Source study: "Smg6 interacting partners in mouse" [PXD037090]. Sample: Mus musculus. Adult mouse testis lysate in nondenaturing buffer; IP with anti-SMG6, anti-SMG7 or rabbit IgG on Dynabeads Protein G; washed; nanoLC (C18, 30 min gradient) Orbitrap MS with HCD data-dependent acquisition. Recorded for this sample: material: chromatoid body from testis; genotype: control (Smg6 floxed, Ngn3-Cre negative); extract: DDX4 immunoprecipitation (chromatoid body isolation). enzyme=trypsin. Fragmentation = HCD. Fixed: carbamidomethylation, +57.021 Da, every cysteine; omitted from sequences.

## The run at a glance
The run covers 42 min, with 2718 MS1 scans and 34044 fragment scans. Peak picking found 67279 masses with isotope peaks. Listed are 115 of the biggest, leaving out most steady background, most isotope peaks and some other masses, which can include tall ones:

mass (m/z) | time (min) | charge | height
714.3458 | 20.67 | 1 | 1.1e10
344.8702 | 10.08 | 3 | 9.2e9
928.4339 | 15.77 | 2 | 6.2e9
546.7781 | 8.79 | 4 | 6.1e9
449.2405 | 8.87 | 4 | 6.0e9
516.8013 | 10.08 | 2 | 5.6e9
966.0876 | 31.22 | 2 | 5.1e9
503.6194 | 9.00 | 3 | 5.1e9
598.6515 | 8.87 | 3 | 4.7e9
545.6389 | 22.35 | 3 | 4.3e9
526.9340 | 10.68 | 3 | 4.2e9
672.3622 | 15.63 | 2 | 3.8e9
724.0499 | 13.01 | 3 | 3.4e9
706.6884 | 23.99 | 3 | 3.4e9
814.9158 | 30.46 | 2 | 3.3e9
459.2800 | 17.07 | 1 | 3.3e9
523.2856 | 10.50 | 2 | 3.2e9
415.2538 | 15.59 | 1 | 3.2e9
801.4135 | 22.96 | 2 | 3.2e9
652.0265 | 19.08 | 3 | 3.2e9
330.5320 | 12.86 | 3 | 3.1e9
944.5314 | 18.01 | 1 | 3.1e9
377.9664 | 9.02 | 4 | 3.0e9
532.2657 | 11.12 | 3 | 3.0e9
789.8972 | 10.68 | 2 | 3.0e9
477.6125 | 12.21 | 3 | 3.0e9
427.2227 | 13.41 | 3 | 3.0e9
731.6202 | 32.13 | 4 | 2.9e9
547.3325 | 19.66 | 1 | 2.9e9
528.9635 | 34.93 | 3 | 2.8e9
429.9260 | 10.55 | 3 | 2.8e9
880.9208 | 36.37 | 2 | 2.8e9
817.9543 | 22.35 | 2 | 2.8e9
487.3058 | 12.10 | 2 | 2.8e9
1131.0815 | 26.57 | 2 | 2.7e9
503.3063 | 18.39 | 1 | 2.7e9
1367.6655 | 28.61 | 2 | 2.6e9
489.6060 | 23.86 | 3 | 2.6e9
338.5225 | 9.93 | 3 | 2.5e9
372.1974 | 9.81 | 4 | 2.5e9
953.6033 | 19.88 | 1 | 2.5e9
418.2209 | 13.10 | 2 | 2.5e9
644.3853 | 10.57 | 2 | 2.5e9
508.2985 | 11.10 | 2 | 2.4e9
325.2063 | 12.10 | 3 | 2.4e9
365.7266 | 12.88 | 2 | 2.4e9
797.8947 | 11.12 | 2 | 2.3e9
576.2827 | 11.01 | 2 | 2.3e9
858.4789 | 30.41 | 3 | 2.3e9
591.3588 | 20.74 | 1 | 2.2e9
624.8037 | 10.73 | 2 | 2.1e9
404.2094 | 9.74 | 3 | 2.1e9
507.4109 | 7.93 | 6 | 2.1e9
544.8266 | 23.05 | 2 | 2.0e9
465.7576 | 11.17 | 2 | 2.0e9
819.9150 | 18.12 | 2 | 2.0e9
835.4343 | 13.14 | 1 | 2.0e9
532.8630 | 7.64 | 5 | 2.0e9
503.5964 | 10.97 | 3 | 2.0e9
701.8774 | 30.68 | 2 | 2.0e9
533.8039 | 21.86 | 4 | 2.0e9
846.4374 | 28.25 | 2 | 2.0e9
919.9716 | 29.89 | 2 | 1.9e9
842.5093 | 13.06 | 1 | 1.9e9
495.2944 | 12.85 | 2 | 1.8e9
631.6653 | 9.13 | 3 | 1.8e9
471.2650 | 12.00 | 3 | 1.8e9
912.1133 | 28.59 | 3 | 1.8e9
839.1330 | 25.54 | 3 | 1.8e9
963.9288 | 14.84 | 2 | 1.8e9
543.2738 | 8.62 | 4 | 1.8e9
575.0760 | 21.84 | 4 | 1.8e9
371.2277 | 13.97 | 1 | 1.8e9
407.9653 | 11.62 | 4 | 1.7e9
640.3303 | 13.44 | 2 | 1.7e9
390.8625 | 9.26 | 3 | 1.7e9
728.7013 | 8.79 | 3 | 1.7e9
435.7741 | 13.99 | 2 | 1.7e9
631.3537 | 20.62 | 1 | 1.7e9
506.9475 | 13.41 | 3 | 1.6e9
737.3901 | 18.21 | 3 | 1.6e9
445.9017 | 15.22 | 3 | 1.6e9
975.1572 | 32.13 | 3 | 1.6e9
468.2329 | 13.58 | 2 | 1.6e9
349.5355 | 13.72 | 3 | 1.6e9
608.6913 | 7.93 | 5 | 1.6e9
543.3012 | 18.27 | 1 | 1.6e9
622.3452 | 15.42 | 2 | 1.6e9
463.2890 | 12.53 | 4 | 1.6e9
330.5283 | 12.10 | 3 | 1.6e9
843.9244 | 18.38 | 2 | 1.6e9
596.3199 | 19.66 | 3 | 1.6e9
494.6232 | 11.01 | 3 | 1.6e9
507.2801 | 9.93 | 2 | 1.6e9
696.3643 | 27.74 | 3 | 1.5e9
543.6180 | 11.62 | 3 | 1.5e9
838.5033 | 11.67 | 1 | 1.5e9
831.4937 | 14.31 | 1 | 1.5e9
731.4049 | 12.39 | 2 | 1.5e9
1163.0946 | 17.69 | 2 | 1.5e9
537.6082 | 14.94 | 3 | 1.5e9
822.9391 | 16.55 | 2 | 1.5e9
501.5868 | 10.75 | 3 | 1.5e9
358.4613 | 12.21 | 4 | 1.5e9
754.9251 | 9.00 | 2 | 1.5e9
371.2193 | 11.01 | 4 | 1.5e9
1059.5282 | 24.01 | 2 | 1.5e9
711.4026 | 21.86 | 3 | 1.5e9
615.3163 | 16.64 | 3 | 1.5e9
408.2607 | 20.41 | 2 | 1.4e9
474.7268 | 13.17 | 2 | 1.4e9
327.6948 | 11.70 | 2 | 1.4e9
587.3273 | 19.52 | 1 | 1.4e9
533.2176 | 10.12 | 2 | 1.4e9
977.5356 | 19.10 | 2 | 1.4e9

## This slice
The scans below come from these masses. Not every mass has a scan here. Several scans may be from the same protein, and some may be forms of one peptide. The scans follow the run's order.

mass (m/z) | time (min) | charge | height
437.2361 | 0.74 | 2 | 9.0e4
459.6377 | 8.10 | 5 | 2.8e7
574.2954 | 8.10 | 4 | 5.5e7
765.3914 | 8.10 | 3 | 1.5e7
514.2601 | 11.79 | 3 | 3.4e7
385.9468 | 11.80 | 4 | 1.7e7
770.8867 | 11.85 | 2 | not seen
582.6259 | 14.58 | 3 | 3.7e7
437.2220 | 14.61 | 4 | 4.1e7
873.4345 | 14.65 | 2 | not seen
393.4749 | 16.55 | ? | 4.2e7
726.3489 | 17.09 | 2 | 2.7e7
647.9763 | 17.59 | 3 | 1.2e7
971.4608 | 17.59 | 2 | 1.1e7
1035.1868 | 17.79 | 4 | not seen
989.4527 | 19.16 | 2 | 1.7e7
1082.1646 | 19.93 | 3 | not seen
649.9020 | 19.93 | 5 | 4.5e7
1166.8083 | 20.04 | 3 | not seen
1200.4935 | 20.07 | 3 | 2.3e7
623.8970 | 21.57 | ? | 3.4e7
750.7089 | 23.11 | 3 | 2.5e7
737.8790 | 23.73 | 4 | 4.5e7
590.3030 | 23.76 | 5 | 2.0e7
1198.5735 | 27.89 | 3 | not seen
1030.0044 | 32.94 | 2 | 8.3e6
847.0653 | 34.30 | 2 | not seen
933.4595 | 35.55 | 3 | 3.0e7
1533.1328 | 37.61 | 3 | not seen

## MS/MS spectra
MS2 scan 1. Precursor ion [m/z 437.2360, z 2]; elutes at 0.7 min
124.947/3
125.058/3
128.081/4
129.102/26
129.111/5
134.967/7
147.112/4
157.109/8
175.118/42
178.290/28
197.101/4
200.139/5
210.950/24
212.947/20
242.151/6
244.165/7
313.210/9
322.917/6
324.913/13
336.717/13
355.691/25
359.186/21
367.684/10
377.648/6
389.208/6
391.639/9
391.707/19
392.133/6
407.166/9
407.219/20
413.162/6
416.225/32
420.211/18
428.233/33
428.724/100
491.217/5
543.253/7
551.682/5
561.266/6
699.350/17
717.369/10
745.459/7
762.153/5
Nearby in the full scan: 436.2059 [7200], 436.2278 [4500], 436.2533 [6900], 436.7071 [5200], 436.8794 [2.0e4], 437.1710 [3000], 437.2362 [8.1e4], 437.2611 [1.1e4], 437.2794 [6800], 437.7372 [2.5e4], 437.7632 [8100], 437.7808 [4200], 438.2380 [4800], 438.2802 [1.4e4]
Interpreted peaks: a1 = 129.111 | y1-18 = 157.109 | y1 = 175.118 | y2-18 = 313.210 | y6^2 = 359.186 | b4 = 428.233 | prec-17^2 = 428.724 | b5 = 543.253 | b6 = 699.350 | y6 = 717.369
Assignment: RPSSDRR, 0.30
Source protein: Oxysterol-binding protein-related protein 5 (Osbpl5, Q9ER64), if the peptide is right

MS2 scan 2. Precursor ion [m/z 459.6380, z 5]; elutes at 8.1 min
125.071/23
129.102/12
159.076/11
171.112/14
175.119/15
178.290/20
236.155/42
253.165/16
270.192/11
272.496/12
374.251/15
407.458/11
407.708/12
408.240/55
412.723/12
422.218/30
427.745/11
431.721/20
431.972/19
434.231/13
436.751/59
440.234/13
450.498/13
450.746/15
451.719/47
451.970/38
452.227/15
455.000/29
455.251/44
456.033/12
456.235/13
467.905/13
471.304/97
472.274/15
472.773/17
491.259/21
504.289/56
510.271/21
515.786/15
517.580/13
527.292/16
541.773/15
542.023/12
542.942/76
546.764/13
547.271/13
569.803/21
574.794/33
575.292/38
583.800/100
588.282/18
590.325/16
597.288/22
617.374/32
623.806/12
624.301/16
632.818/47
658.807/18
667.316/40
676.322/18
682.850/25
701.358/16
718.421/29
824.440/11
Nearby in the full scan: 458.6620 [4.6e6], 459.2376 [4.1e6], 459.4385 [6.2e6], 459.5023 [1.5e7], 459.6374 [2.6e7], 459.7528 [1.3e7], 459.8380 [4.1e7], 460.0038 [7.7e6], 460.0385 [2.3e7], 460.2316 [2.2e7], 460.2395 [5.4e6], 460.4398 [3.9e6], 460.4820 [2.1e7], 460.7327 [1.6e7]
Interpreted peaks: y1-18 = 129.102 | b2-17 = 253.165 | b2 = 270.192 | y7^3 = 272.496 | y7^2 = 408.240 | y8-18^2 = 427.745 | y8^2 = 436.751 | prec-18^5 = 456.033 | prec-17^5 = 456.235 | y9^2 = 472.274 | y9^2+i = 472.773 | y4 = 504.289 | b4-17 = 510.271 | y10^2 = 515.786 | b4 = 527.292 | b9^2 = 546.764 | y16^3 = 547.271 | b10-18^2 = 588.282 | b10^2 = 597.288 | y5 = 617.374 | b11-18^2 = 623.806 | b12-18^2 = 667.316 | b12^2 = 676.322 | y6 = 718.421
Assignment: LRQEQENHGTASAGPTLSNRK, 0.99
Source protein: Protein phosphatase Slingshot homolog 2 (Ssh2, Q5SW75)

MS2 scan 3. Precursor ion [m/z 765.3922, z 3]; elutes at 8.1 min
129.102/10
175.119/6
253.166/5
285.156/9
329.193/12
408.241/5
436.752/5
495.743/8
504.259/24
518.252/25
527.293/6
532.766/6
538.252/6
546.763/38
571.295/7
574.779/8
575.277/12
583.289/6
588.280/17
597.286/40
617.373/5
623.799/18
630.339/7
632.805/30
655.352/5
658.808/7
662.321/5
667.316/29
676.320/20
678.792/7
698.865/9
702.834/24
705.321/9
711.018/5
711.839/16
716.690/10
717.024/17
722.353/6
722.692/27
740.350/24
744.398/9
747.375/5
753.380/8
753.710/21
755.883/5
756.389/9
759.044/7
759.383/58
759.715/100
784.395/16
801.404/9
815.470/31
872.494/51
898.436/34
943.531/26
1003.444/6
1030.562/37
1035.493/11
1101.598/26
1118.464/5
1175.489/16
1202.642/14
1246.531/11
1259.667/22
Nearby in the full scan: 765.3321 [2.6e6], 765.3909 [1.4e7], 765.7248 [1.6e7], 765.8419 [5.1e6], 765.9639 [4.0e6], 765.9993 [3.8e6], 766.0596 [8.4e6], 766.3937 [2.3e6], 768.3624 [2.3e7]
Same neutral mass as scan 2, at another charge and at about the same time. Shared peaks include scan 2's b4, b9^2, b10^2, b12^2, y5, y7^2 and y8^2.
Interpreted peaks: y1-18 = 129.102 | b2-17 = 253.166 | y7^2 = 408.241 | y8^2 = 436.752 | b8^2 = 518.252 | b4 = 527.293 | b9-17^2 = 538.252 | b9^2 = 546.763 | b10-18^2 = 588.280 | b10^2 = 597.286 | y5 = 617.373 | b11-18^2 = 623.799 | y13^2 = 630.339 | b11^2 = 632.805 | b5 = 655.352 | b12-18^2 = 667.316 | b12^2 = 676.320 | y14^2 = 698.865 | b13-18^2 = 702.834 | b13^2 = 711.839 | b14^2 = 740.350 | y15-17^2 = 747.375 | y15^2 = 755.883 | y15^2+i = 756.389 | prec-18^3 = 759.383 | prec-17^3 = 759.715 | b6 = 784.395 | y7 = 815.470 | y8 = 872.494 | b7 = 898.436 | y9 = 943.531 | y10 = 1030.562 | b8 = 1035.493 | y11 = 1101.598 | y12 = 1202.642 | y13 = 1259.667
Assignment: LRQEQENHGTASAGPTLSNRK, 0.99
Source protein: Protein phosphatase Slingshot homolog 2 (Ssh2, Q5SW75)

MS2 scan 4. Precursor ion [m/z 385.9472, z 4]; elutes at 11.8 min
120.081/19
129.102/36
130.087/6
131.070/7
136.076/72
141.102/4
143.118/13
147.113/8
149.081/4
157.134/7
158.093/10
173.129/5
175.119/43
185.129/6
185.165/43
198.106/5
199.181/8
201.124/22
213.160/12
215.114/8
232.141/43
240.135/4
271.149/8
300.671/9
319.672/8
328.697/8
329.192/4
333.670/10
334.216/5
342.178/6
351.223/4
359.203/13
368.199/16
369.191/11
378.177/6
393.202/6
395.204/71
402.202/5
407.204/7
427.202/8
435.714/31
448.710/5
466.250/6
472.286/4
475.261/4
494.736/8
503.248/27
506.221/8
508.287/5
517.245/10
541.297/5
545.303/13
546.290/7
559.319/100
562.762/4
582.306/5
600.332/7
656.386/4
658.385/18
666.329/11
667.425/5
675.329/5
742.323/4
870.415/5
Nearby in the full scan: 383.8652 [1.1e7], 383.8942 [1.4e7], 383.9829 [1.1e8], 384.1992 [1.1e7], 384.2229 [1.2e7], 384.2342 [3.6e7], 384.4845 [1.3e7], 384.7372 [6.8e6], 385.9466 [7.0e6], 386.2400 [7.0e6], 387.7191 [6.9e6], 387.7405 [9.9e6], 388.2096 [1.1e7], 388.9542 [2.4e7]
Interpreted peaks: immonium F = 120.081 | immonium Y = 136.076 | y1-17 = 158.093 | y1 = 175.119 | y3^2 = 198.106 | y2-17 = 215.114 | y2 = 232.141 | b6^2 = 333.670 | y3-17 = 378.177 | y3 = 395.204 | b7^2 = 407.204 | b8-17^2 = 427.202 | b8^2 = 435.714 | y4 = 508.287 | b9^2 = 517.245 | b6 = 666.329 | b8 = 870.415
Assignment: KTGNQHFGYLYGR, 0.99
Source protein: Nuclear protein localization protein 4 homolog (Nploc4, P60670)

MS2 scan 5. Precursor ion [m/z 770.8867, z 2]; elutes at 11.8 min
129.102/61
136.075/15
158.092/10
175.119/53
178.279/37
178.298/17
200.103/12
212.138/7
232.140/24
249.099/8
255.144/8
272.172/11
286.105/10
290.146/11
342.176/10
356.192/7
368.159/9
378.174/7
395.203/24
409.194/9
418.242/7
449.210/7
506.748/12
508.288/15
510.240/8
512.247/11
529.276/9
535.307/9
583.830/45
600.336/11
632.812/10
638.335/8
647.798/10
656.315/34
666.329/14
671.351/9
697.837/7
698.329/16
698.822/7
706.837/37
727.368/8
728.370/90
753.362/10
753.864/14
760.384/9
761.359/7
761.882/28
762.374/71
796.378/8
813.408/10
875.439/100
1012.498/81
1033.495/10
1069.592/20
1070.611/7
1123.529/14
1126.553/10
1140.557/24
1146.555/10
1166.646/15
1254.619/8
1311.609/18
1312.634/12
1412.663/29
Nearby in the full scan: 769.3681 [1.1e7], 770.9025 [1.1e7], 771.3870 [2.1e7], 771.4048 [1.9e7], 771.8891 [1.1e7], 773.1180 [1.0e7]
Same neutral mass as scan 4, in a different charge state and at about the same time. Shared peaks include that scan's b6, y1, y2, y3 and y4.
Interpreted peaks: immonium Y = 136.075 | y1-17 = 158.092 | y1 = 175.119 | b2-18 = 212.138 | y2 = 232.140 | int FGY = 368.159 | y3-17 = 378.174 | y3 = 395.203 | y8^2 = 506.748 | y4 = 508.288 | b5-17 = 512.247 | b5 = 529.276 | a6 = 638.335 | y11-17^2 = 647.798 | y11^2 = 656.315 | b6 = 666.329 | y5 = 671.351 | y12-18^2 = 697.837 | y12-17^2 = 698.329 | y12^2 = 706.837 | y6 = 728.370 | prec-18^2 = 761.882 | prec-17^2 = 762.374 | b7-17 = 796.378 | b7 = 813.408 | y7 = 875.439 | y8 = 1012.498 | b9 = 1033.495 | y9-17 = 1123.529 | y9 = 1140.557 | b10 = 1146.555 | y11 = 1311.609 | y12 = 1412.663
Assignment: KTGNQHFGYLYGR, 0.99
Source protein: Nuclear protein localization protein 4 homolog (Nploc4, P60670)

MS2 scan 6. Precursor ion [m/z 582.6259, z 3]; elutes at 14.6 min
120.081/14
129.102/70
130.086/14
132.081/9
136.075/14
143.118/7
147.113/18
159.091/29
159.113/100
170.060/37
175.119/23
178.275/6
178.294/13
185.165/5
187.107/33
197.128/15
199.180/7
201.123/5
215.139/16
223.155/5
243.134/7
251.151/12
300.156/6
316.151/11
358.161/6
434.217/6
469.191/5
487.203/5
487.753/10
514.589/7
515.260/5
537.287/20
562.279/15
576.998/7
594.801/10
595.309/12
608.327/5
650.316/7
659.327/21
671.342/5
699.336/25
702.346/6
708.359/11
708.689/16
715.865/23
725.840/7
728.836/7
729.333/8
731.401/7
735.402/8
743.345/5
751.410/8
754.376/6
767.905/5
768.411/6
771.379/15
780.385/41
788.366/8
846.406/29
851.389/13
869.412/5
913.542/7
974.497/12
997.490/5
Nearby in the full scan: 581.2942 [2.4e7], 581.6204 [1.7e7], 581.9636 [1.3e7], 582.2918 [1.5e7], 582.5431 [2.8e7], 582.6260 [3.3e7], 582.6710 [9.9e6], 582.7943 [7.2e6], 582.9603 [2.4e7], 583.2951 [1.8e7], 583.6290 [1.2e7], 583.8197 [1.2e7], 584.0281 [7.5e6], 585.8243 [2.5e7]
Interpreted peaks: immonium F = 120.081 | a2 = 159.113 | y1 = 175.119 | b2 = 187.107 | int EL-28 = 215.139 | int EL = 243.134 | b3 = 316.151 | int LED = 358.161 | y3 = 434.217 | int ELED = 487.203 | y7^2 = 487.753 | y8^2 = 537.287 | y4 = 562.279 | y9^2 = 594.801 | y9^2+i = 595.309 | y10-18^2 = 650.316 | y10^2 = 659.327 | y5 = 699.336 | y11^2 = 715.865 | y12-18^2 = 771.379 | y12^2 = 780.385 | y6 = 846.406 | y7 = 974.497
Assignment: SVELEDVKFHQCVR, 0.99
Source protein: AP-1 complex subunit mu-1 (Ap1m1, P35585) (or a close relative)

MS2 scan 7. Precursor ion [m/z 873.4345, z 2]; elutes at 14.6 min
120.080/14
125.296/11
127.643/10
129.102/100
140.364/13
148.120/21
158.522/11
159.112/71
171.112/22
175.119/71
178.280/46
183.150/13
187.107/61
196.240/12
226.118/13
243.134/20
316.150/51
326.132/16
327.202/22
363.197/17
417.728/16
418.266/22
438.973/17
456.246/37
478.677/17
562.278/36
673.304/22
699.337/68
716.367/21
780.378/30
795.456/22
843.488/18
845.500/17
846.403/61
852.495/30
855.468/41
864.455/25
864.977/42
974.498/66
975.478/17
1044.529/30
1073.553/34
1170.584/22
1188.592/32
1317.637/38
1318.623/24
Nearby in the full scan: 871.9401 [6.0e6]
The same neutral mass as scan 6, in a different charge state and at about the same time. Shared peaks include that scan's b2, b3, y1, y4, y5, y6, y7 and y12^2.
Interpreted peaks: immonium F = 120.080 | a2 = 159.112 | y1 = 175.119 | b2 = 187.107 | int EL = 243.134 | b3 = 316.150 | y4 = 562.278 | b6 = 673.304 | y5 = 699.337 | y12^2 = 780.378 | y6 = 846.403 | y7 = 974.498 | y9-18 = 1170.584 | y9 = 1188.592 | y10 = 1317.637
Assignment: SVELEDVKFHQCVR, 0.99
Source protein: AP-1 complex subunit mu-1 (Ap1m1, P35585) (or a close relative)

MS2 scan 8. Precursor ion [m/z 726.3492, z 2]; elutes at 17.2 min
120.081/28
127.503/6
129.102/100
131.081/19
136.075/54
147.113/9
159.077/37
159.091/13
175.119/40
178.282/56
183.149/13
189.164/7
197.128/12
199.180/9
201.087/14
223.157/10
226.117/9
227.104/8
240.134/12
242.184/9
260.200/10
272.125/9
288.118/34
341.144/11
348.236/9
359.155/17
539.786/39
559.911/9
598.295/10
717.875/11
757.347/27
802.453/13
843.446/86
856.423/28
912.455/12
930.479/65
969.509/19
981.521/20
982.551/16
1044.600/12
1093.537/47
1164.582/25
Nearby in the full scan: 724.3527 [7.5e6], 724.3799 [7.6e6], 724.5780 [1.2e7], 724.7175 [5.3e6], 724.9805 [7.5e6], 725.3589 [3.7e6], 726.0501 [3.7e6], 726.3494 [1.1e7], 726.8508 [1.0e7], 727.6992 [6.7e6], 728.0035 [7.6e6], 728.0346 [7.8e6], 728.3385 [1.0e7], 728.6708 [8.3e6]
Interpreted peaks: a2 = 131.081 | immonium Y = 136.075 | b2 = 159.077 | immonium W = 159.091 | y1 = 175.119 | int PV = 197.128 | int AE = 201.087 | int AEA = 272.125 | b3 = 288.118 | b4-18 = 341.144 | b4 = 359.155 | y7 = 843.446 | y8 = 930.479 | y9 = 1093.537 | y10 = 1164.582
Assignment: SAEAYSPVANTWR, 0.99
Source protein: Kelch-like protein 10 (Klhl10, Q9D5V2)

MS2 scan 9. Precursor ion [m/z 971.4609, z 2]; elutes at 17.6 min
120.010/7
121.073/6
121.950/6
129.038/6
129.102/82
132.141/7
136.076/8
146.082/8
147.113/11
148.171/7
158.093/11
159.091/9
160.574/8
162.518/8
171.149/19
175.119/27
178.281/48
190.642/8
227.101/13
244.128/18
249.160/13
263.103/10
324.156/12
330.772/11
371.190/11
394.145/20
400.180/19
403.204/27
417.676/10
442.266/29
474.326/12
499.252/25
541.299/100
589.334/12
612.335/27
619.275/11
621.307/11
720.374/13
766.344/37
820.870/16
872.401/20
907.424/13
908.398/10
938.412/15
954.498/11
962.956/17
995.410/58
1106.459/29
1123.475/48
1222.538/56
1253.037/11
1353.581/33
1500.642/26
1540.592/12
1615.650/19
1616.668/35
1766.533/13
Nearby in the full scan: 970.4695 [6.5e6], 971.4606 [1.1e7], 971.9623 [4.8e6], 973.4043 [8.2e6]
Interpreted peaks: y1-17 = 158.093 | a2 = 171.149 | y1 = 175.119 | int KD = 244.128 | int DF = 263.103 | int DFM = 394.145 | y4 = 403.204 | b4 = 442.266 | b5 = 589.334 | y6 = 619.275 | b6 = 720.374 | y7 = 766.344 | y16^2 = 872.401 | y9 = 938.412 | prec-17^2 = 962.956 | y10 = 995.410 | y11-17 = 1106.459 | y11 = 1123.475 | y12 = 1222.538 | y13 = 1353.581 | y14 = 1500.642 | y15 = 1615.650
Assignment: VVKDFMVQGGDFSEGNGR, 0.99
Source protein: Peptidyl-prolyl cis-trans isomerase G (Ppig, A2AR02)

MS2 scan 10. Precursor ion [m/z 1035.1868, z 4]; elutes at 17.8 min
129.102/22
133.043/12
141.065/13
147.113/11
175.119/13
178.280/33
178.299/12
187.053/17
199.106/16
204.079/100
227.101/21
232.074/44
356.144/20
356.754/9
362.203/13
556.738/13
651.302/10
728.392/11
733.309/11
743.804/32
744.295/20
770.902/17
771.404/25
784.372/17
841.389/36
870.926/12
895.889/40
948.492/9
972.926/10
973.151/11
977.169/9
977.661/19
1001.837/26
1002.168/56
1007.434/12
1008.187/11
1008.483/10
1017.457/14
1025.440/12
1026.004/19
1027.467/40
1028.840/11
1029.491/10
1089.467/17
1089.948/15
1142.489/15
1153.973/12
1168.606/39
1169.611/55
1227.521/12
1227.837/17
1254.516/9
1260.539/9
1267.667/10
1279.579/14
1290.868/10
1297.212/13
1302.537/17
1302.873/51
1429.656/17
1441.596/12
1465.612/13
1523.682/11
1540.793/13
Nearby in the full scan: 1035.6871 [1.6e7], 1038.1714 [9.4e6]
Interpreted peaks: y1-18 = 129.102 | a1 = 133.043 | y1 = 147.113 | a2 = 204.079 | b2 = 232.074 | int PEE = 356.144 | y4 = 362.203 | y14^2 = 733.309 | y8 = 784.372 | y9 = 841.389 | y17^2 = 895.889 | y10 = 1027.467 | y20^2 = 1089.467 | y11 = 1142.489 | y21^2 = 1153.973 | y36^3 = 1302.537 | y36^3+i = 1302.873 | y14 = 1465.612
Assignment: CAPEEGCLTTHSSTADLEEEEPVEGEHDWGPGMHSGAK as its M+1 isotope, 0.90
Source protein: Protein phosphatase Slingshot homolog 2 (Ssh2, Q5SW75)

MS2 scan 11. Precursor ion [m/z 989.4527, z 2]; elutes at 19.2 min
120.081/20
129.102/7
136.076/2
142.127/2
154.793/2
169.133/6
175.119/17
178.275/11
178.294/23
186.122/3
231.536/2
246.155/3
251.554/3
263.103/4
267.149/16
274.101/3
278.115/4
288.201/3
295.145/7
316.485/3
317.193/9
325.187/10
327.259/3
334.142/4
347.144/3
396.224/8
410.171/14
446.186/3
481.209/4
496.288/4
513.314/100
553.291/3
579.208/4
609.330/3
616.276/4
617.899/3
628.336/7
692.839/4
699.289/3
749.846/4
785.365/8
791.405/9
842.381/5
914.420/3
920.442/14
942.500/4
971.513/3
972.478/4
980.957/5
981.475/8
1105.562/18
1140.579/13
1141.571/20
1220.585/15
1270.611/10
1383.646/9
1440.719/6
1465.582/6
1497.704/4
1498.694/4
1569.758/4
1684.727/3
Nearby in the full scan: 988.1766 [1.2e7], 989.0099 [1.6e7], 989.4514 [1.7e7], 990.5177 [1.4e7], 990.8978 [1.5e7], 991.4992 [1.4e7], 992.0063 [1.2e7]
Interpreted peaks: immonium F = 120.081 | immonium Y = 136.076 | y1 = 175.119 | int GK = 186.122 | y2 = 246.155 | int FD = 263.103 | a2 = 267.149 | int NY = 278.115 | b2 = 295.145 | y3 = 317.193 | int FDA = 334.142 | b3 = 410.171 | b4 = 481.209 | y5-17 = 496.288 | y5 = 513.314 | y10^2 = 553.291 | y6 = 628.336 | y7 = 791.405 | y15^2 = 842.381 | y8 = 920.442 | prec-17^2 = 980.957 | y10 = 1105.562 | y11 = 1220.585 | y12 = 1383.646 | b12 = 1465.582 | y13 = 1497.704
Assignment: FFDANYDGKEYDPVAAR, 0.99
Source protein: Microtubule-associated protein RP/EB family member 1 (Mapre1, Q61166)

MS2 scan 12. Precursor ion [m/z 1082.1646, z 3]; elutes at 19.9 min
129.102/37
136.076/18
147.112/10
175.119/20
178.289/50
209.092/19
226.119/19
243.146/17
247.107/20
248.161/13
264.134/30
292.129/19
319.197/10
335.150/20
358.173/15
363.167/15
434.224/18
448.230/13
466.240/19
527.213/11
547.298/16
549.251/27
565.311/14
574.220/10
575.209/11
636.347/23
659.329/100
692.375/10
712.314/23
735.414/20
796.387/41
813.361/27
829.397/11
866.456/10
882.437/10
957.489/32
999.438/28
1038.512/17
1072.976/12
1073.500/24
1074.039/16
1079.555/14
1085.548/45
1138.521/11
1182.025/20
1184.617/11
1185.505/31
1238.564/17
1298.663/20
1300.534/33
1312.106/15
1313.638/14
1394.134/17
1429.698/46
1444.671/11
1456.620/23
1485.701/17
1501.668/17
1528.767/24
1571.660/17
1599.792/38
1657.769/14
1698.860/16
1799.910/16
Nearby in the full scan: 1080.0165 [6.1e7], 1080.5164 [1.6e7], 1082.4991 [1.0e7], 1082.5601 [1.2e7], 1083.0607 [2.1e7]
Interpreted peaks: immonium Y = 136.076 | y1 = 175.119 | b2-17 = 226.119 | b2 = 243.146 | y2 = 335.150 | b3 = 358.173 | y3 = 448.230 | int DTYF = 527.213 | y5 = 659.329 | y6 = 796.387 | y14^2 = 829.397 | b7 = 882.437 | y8 = 1038.512 | y19^2 = 1138.521 | y20^2 = 1182.025 | y21^2 = 1238.564 | y22^2 = 1312.106 | y10 = 1313.638 | b12-18 = 1456.620 | y12 = 1485.701 | y25^2 = 1501.668 | y14 = 1657.769
Assignment: NKDTYFLSSEECITAGDFQNKHPNICR, 0.99
Source protein: Nuclear protein localization protein 4 homolog (Nploc4, P60670)

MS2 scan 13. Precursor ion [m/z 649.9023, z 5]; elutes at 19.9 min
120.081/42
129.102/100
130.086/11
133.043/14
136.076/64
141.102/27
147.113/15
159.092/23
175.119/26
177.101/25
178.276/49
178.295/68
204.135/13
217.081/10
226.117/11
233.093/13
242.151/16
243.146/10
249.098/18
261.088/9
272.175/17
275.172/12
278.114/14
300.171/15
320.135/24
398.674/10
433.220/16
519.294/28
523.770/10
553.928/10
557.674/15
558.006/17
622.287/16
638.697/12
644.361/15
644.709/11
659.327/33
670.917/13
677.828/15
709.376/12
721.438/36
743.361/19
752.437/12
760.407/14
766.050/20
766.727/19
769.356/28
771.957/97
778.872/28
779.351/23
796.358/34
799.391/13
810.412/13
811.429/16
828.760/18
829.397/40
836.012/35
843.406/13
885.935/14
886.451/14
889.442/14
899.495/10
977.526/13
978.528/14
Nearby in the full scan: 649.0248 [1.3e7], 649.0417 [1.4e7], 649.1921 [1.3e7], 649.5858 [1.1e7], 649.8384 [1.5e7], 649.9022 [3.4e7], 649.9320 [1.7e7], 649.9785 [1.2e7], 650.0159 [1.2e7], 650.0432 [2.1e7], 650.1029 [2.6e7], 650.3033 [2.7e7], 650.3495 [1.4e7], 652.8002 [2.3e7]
Interpreted peaks: immonium F = 120.081 | immonium C(cam) = 133.043 | immonium Y = 136.076 | y1 = 175.119 | b2-17 = 226.117 | b2 = 243.146 | b5 = 622.287 | y5 = 659.327 | y12^2 = 743.361 | b6 = 769.356 | y13^2 = 778.872 | y6-17 = 779.351 | y14^2 = 829.397 | y15^2 = 885.935
Assignment: NKDTYFLSSEECITAGDFQNKHPNICR as its M+1 isotope, 0.90
Source protein: Nuclear protein localization protein 4 homolog (Nploc4, P60670)

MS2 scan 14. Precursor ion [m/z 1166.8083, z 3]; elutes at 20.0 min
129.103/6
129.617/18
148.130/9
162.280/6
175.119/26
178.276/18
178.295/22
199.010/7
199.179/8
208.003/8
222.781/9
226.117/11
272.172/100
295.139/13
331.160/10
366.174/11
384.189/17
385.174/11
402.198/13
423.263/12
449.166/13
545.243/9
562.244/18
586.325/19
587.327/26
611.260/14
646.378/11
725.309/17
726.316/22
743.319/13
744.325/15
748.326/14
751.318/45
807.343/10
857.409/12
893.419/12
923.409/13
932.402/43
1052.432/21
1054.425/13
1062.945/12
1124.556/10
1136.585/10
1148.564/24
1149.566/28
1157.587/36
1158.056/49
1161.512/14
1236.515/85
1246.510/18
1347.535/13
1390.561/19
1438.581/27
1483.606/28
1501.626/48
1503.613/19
Interpreted peaks: y1 = 175.119 | b3-18 = 226.117 | y2 = 272.172 | b4 = 331.160 | b5-18 = 384.189 | b5 = 402.198 | y13^2 = 751.318 | y8 = 1052.432 | y10 = 1246.510 | y23^2 = 1390.561 | y13 = 1501.626
Assignment: AATSAMWACQHCTFMN(+0.98)QPGTGHCEMCSLPR, 0.50 / AATSAMWACQHCTFMNQ(+0.98)PGTGHCEMCSLPR, 0.20 / AATSAMWACQ(+0.98)HCTFMNQPGTGHCEMCSLPR, 0.15
Source protein: Nuclear protein localization protein 4 homolog (Nploc4, P60670)

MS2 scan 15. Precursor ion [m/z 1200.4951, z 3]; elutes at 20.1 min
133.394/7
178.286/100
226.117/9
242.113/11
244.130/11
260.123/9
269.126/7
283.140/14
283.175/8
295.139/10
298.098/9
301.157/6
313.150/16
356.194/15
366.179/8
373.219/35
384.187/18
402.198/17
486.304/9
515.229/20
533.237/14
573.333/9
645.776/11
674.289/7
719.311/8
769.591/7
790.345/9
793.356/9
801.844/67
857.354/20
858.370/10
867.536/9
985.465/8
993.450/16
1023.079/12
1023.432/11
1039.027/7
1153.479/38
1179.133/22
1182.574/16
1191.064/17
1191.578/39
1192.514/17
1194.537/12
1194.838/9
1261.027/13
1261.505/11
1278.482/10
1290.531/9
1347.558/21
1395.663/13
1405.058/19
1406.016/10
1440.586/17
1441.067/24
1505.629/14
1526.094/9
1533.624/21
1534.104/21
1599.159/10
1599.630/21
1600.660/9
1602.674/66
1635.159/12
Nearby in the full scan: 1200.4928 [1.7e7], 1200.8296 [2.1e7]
Interpreted peaks: b3-18 = 226.117 | int ATS-18 = 242.113 | b3 = 244.130 | int ATS = 260.123 | int QPG = 283.140 | int HC = 298.098 | b4-18 = 313.150 | y3-17 = 356.194 | y3 = 373.219 | b5-18 = 384.187 | b5 = 402.198 | y4 = 486.304 | b6-18 = 515.229 | b6 = 533.237 | y5 = 573.333 | y10^2 = 645.776 | y11^2 = 674.289 | b7 = 719.311 | b8 = 790.345 | y14^2 = 801.844 | y15-17^2 = 857.354 | y8 = 993.450 | y9 = 1153.479 | y21^2 = 1261.027 | y10 = 1290.531 | y11 = 1347.558 | y23^2 = 1405.058 | y24^2 = 1440.586 | y13 = 1505.629 | y25^2 = 1533.624 | y26^2 = 1599.159 | y14 = 1602.674
Assignment: AATSAMWACQHCTFMNQPGTGHCEMCSLPRT as its M+1 isotope, 0.98
Source protein: Nuclear protein localization protein 4 homolog (Nploc4, P60670)

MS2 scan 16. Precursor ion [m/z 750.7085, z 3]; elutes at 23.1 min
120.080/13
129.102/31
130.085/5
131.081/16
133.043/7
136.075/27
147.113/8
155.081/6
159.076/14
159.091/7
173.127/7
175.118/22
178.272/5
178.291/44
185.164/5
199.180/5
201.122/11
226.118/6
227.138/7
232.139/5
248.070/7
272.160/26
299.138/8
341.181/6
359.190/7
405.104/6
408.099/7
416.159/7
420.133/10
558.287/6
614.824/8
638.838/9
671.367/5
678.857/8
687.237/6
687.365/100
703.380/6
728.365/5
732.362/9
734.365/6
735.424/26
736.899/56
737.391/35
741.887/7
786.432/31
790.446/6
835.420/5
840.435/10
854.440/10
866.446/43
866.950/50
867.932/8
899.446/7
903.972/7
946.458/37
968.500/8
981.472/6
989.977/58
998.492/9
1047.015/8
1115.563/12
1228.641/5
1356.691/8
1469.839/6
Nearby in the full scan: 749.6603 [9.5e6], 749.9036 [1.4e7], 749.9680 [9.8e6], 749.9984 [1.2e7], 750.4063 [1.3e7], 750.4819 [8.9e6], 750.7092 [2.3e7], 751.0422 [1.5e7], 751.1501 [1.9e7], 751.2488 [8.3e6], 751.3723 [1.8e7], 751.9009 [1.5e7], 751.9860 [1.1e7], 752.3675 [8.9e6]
Interpreted peaks: a2 = 131.081 | immonium C(cam) = 133.043 | immonium Y = 136.075 | int PG = 155.081 | b2 = 159.076 | int LS-28 = 173.127 | y1 = 175.118 | int LS = 201.122 | int SC = 248.070 | b3 = 272.160 | b4-18 = 341.181 | b4 = 359.190 | int SCC = 408.099 | int CCV = 420.133 | y12^2 = 638.838 | y13-17^2 = 678.857 | y13^2 = 687.365 | y14^2 = 736.899 | y15^2 = 786.432 | y16^2 = 866.446 | y16^2+i = 866.950 | y17^2 = 946.458 | y18-17^2 = 981.472 | y18^2 = 989.977 | y13-17 = 1356.691
Assignment: SALSCCVVPGLANVGEYAARR, 0.90
Source protein: Kelch-like protein 10 (Klhl10, Q9D5V2)

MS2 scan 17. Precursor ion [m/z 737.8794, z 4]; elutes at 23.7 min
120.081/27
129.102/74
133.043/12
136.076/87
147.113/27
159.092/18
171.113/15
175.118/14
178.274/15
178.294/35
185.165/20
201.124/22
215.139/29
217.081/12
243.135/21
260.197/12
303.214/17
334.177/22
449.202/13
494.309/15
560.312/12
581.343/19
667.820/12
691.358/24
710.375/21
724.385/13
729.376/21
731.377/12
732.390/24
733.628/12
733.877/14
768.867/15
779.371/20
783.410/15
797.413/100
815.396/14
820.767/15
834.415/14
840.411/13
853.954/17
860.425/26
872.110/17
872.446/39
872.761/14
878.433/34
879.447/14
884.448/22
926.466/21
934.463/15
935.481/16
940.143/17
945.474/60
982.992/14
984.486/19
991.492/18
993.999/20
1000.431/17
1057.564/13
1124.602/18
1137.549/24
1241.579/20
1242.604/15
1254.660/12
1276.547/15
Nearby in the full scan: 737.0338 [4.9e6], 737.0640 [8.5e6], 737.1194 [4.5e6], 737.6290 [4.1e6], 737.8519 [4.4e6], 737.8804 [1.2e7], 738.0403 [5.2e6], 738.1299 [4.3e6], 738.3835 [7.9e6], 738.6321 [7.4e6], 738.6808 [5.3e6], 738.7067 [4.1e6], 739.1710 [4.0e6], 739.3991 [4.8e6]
Interpreted peaks: y1-18 = 129.102 | immonium C(cam) = 133.043 | immonium Y = 136.076 | y1 = 147.113 | b2 = 171.113 | int EL-28 = 215.139 | int SE = 217.081 | int EL = 243.135 | y2 = 260.197 | b3 = 334.177 | int GYLD = 449.202 | y4 = 494.309 | y5 = 581.343 | y6 = 710.375 | y7 = 797.413 | y21^3 = 834.415 | y15^2 = 853.954 | y22^3 = 872.110 | y22^3+i = 872.446 | y8 = 884.448 | b24^3 = 934.463 | y16^2 = 935.481 | y24^3 = 945.474 | b16^2 = 982.992 | y17-17^2 = 984.486 | b10 = 1241.579 | y21-17^2 = 1242.604
Assignment: LGYLDLCKDYLPDRELVSSESPHLK as its M+1 isotope, 0.99
Source protein: Protein phosphatase Slingshot homolog 2 (Ssh2, Q5SW75)

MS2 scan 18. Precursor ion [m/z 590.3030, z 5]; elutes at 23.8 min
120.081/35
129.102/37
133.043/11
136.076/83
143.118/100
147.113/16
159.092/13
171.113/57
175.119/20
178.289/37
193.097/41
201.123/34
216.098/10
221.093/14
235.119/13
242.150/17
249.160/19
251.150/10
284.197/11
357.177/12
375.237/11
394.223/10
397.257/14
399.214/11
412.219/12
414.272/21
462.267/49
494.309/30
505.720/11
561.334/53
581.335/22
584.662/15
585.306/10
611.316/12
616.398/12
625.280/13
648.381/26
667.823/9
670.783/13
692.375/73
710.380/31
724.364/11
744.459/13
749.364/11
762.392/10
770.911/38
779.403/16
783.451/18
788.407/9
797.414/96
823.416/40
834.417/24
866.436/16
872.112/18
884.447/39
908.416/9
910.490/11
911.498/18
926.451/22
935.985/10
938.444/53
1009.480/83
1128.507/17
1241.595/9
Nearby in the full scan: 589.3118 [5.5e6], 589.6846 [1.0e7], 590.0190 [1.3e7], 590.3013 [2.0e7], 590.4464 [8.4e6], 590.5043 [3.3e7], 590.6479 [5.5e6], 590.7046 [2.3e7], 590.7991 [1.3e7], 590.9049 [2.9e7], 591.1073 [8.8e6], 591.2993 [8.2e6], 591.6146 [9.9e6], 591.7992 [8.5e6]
Interpreted peaks: y1-18 = 129.102 | immonium C(cam) = 133.043 | immonium Y = 136.076 | a2 = 143.118 | y1 = 147.113 | b2 = 171.113 | int GY-28 = 193.097 | int GY = 221.093 | int PH = 235.119 | int HL = 251.150 | y3 = 397.257 | y7^2 = 399.214 | y4 = 494.309 | y5 = 581.335 | int PDREL = 611.316 | y6-18 = 692.375 | y6 = 710.380 | y7-18 = 779.403 | y14-18^2 = 788.407 | y7 = 797.414 | y21^3 = 834.417 | y8-18 = 866.436 | y22^3 = 872.112 | y8 = 884.447 | b15^2 = 926.451 | b10 = 1241.595
Assignment: LGYLDLCKDYLPDRELVSSESPHLK, 0.99
Source protein: Protein phosphatase Slingshot homolog 2 (Ssh2, Q5SW75)

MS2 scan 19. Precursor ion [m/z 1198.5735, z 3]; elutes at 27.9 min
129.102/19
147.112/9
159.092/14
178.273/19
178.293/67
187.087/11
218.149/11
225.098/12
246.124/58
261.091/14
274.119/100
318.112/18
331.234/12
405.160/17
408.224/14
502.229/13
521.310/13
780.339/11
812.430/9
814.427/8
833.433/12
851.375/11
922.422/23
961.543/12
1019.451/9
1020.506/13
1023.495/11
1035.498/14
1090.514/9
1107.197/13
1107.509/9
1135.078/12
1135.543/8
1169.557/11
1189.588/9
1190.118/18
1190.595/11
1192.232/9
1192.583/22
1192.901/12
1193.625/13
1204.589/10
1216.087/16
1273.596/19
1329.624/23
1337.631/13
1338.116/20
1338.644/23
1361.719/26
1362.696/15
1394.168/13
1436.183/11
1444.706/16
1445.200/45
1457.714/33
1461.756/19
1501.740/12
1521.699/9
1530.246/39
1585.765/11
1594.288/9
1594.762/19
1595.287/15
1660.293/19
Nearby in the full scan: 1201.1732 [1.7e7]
Interpreted peaks: y1-18 = 129.102 | y1 = 147.112 | immonium W = 159.092 | y2 = 218.149 | a2 = 246.124 | b2 = 274.119 | int MEG = 318.112 | y3 = 331.234 | b3 = 405.160 | y7-18^2 = 408.224 | y7 = 833.433 | y8 = 961.543 | prec-17^3 = 1192.232 | y20^2 = 1216.087 | y21^2 = 1273.596 | y22^2 = 1337.631 | y23^2 = 1394.168 | y24-17^2 = 1436.183 | y24^2 = 1444.706 | y24^2+i = 1445.200 | y27-17^2 = 1585.765 | y27^2 = 1594.288
Assignment: SWMEGLTLQDYSEHCKHNESVVKEMLELAK as its M+2 isotope, 0.80 / SWMEGLTLQ(+0.98)DYSEHCKHNESVVKEMLELAK as its M+1 isotope, 0.10
Source protein: 26S proteasome non-ATPase regulatory subunit 14 (Psmd14, O35593)

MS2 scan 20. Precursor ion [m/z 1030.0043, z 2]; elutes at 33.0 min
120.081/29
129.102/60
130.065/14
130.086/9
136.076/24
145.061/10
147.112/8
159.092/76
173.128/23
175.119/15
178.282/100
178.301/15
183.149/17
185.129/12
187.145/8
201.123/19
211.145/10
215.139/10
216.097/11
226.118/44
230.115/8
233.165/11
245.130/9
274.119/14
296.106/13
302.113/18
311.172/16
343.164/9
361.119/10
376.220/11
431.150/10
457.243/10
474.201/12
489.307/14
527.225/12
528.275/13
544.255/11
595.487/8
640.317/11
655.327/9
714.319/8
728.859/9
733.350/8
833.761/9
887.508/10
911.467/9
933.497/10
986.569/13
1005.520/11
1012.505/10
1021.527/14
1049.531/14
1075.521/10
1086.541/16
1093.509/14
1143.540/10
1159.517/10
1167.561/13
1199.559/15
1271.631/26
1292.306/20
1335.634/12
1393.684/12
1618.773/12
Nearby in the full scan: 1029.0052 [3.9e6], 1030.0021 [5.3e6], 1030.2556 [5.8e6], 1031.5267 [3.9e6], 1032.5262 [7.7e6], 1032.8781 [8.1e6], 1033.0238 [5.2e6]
Interpreted peaks: nothing assigned
Assignment: unknown

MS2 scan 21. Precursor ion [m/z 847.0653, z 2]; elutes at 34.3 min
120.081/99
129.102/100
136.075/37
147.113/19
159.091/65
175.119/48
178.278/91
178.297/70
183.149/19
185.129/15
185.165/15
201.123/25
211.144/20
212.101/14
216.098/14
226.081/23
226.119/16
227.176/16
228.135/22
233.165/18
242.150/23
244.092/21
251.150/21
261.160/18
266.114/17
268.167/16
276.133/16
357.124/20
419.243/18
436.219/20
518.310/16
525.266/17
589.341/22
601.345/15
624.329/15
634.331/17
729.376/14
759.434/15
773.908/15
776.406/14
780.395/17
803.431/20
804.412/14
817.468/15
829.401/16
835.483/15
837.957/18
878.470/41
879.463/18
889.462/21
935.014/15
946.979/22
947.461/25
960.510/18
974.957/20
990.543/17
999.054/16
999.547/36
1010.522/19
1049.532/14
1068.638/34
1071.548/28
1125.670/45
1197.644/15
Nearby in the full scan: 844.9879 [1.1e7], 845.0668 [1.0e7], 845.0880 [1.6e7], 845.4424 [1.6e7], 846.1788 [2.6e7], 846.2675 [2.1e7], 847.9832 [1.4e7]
Interpreted peaks: nothing assigned
Assignment: unidentified

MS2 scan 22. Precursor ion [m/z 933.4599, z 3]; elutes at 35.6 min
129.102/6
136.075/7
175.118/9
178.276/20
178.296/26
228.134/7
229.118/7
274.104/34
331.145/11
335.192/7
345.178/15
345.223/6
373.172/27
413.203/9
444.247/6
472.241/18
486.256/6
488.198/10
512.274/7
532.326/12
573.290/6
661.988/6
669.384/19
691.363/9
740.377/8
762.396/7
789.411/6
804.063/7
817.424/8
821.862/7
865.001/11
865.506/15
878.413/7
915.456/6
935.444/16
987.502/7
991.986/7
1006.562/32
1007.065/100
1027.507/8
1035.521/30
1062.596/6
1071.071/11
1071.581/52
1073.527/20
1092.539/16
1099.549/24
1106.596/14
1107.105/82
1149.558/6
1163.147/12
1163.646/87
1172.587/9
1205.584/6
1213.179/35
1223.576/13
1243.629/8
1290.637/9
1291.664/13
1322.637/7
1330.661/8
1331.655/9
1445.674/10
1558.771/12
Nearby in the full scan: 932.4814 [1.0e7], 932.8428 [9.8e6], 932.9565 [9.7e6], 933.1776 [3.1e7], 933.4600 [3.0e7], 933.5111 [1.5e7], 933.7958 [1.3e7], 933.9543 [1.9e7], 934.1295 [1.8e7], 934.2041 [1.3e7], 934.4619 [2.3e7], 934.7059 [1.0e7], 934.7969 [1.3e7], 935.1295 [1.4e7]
Interpreted peaks: y1 = 175.118 | b2 = 229.118 | y5^2 = 335.192 | b5 = 488.198 | y4 = 532.326 | y5 = 669.384 | y7 = 915.456 | y19^2 = 1035.521 | y9 = 1073.527 | y21^2 = 1099.549 | y10 = 1172.587 | y11 = 1243.629 | y12 = 1330.661 | y12+i = 1331.655 | y13 = 1445.674 | y14 = 1558.771
Assignment: LDDSGIGAPSVEVLDSAVSAMDHPFLR, 0.99
Source protein: Protein FAM221A (Fam221a, Q8C790)
Likely also present: TGDVVLAEPADFESLLLSRPVLEGLR, 3+, precursor 932.84. Ions: b3 = 274.104 | y3 = 345.223 | b4 = 373.172 | b5 = 472.241

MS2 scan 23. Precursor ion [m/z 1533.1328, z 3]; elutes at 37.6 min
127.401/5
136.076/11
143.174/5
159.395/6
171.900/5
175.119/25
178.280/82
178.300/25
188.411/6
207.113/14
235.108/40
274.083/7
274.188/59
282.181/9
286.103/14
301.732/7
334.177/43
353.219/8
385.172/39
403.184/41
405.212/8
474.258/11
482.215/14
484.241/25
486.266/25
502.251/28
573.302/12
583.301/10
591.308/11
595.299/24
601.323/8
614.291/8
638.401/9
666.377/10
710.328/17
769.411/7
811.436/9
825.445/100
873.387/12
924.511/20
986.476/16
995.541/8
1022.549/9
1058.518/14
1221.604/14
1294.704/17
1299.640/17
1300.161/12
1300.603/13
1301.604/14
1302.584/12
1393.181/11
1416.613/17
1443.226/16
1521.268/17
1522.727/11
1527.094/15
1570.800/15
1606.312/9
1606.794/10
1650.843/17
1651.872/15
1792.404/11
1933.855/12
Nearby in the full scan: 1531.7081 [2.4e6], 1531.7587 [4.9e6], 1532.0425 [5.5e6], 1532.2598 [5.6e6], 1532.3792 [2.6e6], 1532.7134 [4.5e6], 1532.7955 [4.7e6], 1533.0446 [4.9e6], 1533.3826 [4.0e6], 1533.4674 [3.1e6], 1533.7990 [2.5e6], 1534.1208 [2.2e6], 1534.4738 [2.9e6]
Interpreted peaks: nothing assigned
Assignment: no reliable match

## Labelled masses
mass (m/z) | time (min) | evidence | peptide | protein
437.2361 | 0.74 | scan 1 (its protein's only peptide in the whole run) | RPSSDRR (only a guess) | Osbpl5, if the peptide is right (rests on one peptide)
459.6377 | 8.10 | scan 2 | LRQEQENHGTASAGPTLSNRK | Ssh2
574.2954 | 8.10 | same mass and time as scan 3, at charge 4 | LRQEQENHGTASAGPTLSNRK | Ssh2
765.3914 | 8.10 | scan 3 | LRQEQENHGTASAGPTLSNRK | Ssh2
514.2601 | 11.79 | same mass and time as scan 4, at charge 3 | KTGNQHFGYLYGR | Nploc4
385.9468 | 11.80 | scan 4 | KTGNQHFGYLYGR | Nploc4
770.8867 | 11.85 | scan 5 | KTGNQHFGYLYGR | Nploc4
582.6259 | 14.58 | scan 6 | SVELEDVKFHQCVR | Ap1m1 (or a close relative)
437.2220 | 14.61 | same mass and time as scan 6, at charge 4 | SVELEDVKFHQCVR | Ap1m1 (or a close relative)
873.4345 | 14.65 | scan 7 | SVELEDVKFHQCVR | Ap1m1 (or a close relative)
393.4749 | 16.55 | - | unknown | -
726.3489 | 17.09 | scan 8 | SAEAYSPVANTWR | Klhl10
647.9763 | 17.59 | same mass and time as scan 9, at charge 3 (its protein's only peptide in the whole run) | VVKDFMVQGGDFSEGNGR | Ppig (rests on one peptide)
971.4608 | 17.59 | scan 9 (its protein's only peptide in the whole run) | VVKDFMVQGGDFSEGNGR | Ppig (rests on one peptide)
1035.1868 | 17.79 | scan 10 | CAPEEGCLTTHSSTADLEEEEPVEGEHDWGPGMHSGAK as its M+1 isotope | Ssh2
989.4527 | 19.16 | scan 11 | FFDANYDGKEYDPVAAR | Mapre1
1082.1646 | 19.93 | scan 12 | NKDTYFLSSEECITAGDFQNKHPNICR | Nploc4
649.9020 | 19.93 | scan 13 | NKDTYFLSSEECITAGDFQNKHPNICR as its M+1 isotope | Nploc4
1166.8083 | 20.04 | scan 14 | AATSAMWACQHCTFMN(+0.98)QPGTGHCEMCSLPR (uncertain) | Nploc4
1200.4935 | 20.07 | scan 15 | AATSAMWACQHCTFMNQPGTGHCEMCSLPRT as its M+1 isotope | Nploc4
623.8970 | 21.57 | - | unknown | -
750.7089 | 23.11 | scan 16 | SALSCCVVPGLANVGEYAARR | Klhl10
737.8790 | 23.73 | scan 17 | LGYLDLCKDYLPDRELVSSESPHLK as its M+1 isotope | Ssh2
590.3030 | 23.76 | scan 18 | LGYLDLCKDYLPDRELVSSESPHLK | Ssh2
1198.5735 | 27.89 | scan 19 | SWMEGLTLQDYSEHCKHNESVVKEMLELAK as its M+2 isotope (uncertain) | Psmd14
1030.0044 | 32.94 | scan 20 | unknown | -
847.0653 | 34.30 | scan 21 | unknown | -
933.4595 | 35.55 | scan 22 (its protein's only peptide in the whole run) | LDDSGIGAPSVEVLDSAVSAMDHPFLR | Fam221a (rests on one peptide)
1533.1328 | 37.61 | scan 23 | unknown | -

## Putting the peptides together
- Scans 2, 3, 10, 17 and 18: 3 peptides of Protein phosphatase Slingshot homolog 2 (Ssh2, Q5SW75). These scans cover residues 823-860, 877-897 and 1263-1287 of its 1423 residues.
- Scans 4, 5, 12, 13, 14 and 15: 4 peptides of Nuclear protein localization protein 4 homolog (Nploc4, P60670). These scans cover residues 243-255, 330-356 and 578-608 of its 608 residues.
- Scans 8 and 16: 2 peptides of Kelch-like protein 10 (Klhl10, Q9D5V2). These scans cover residues 496-508 and 565-585 of its 608 residues.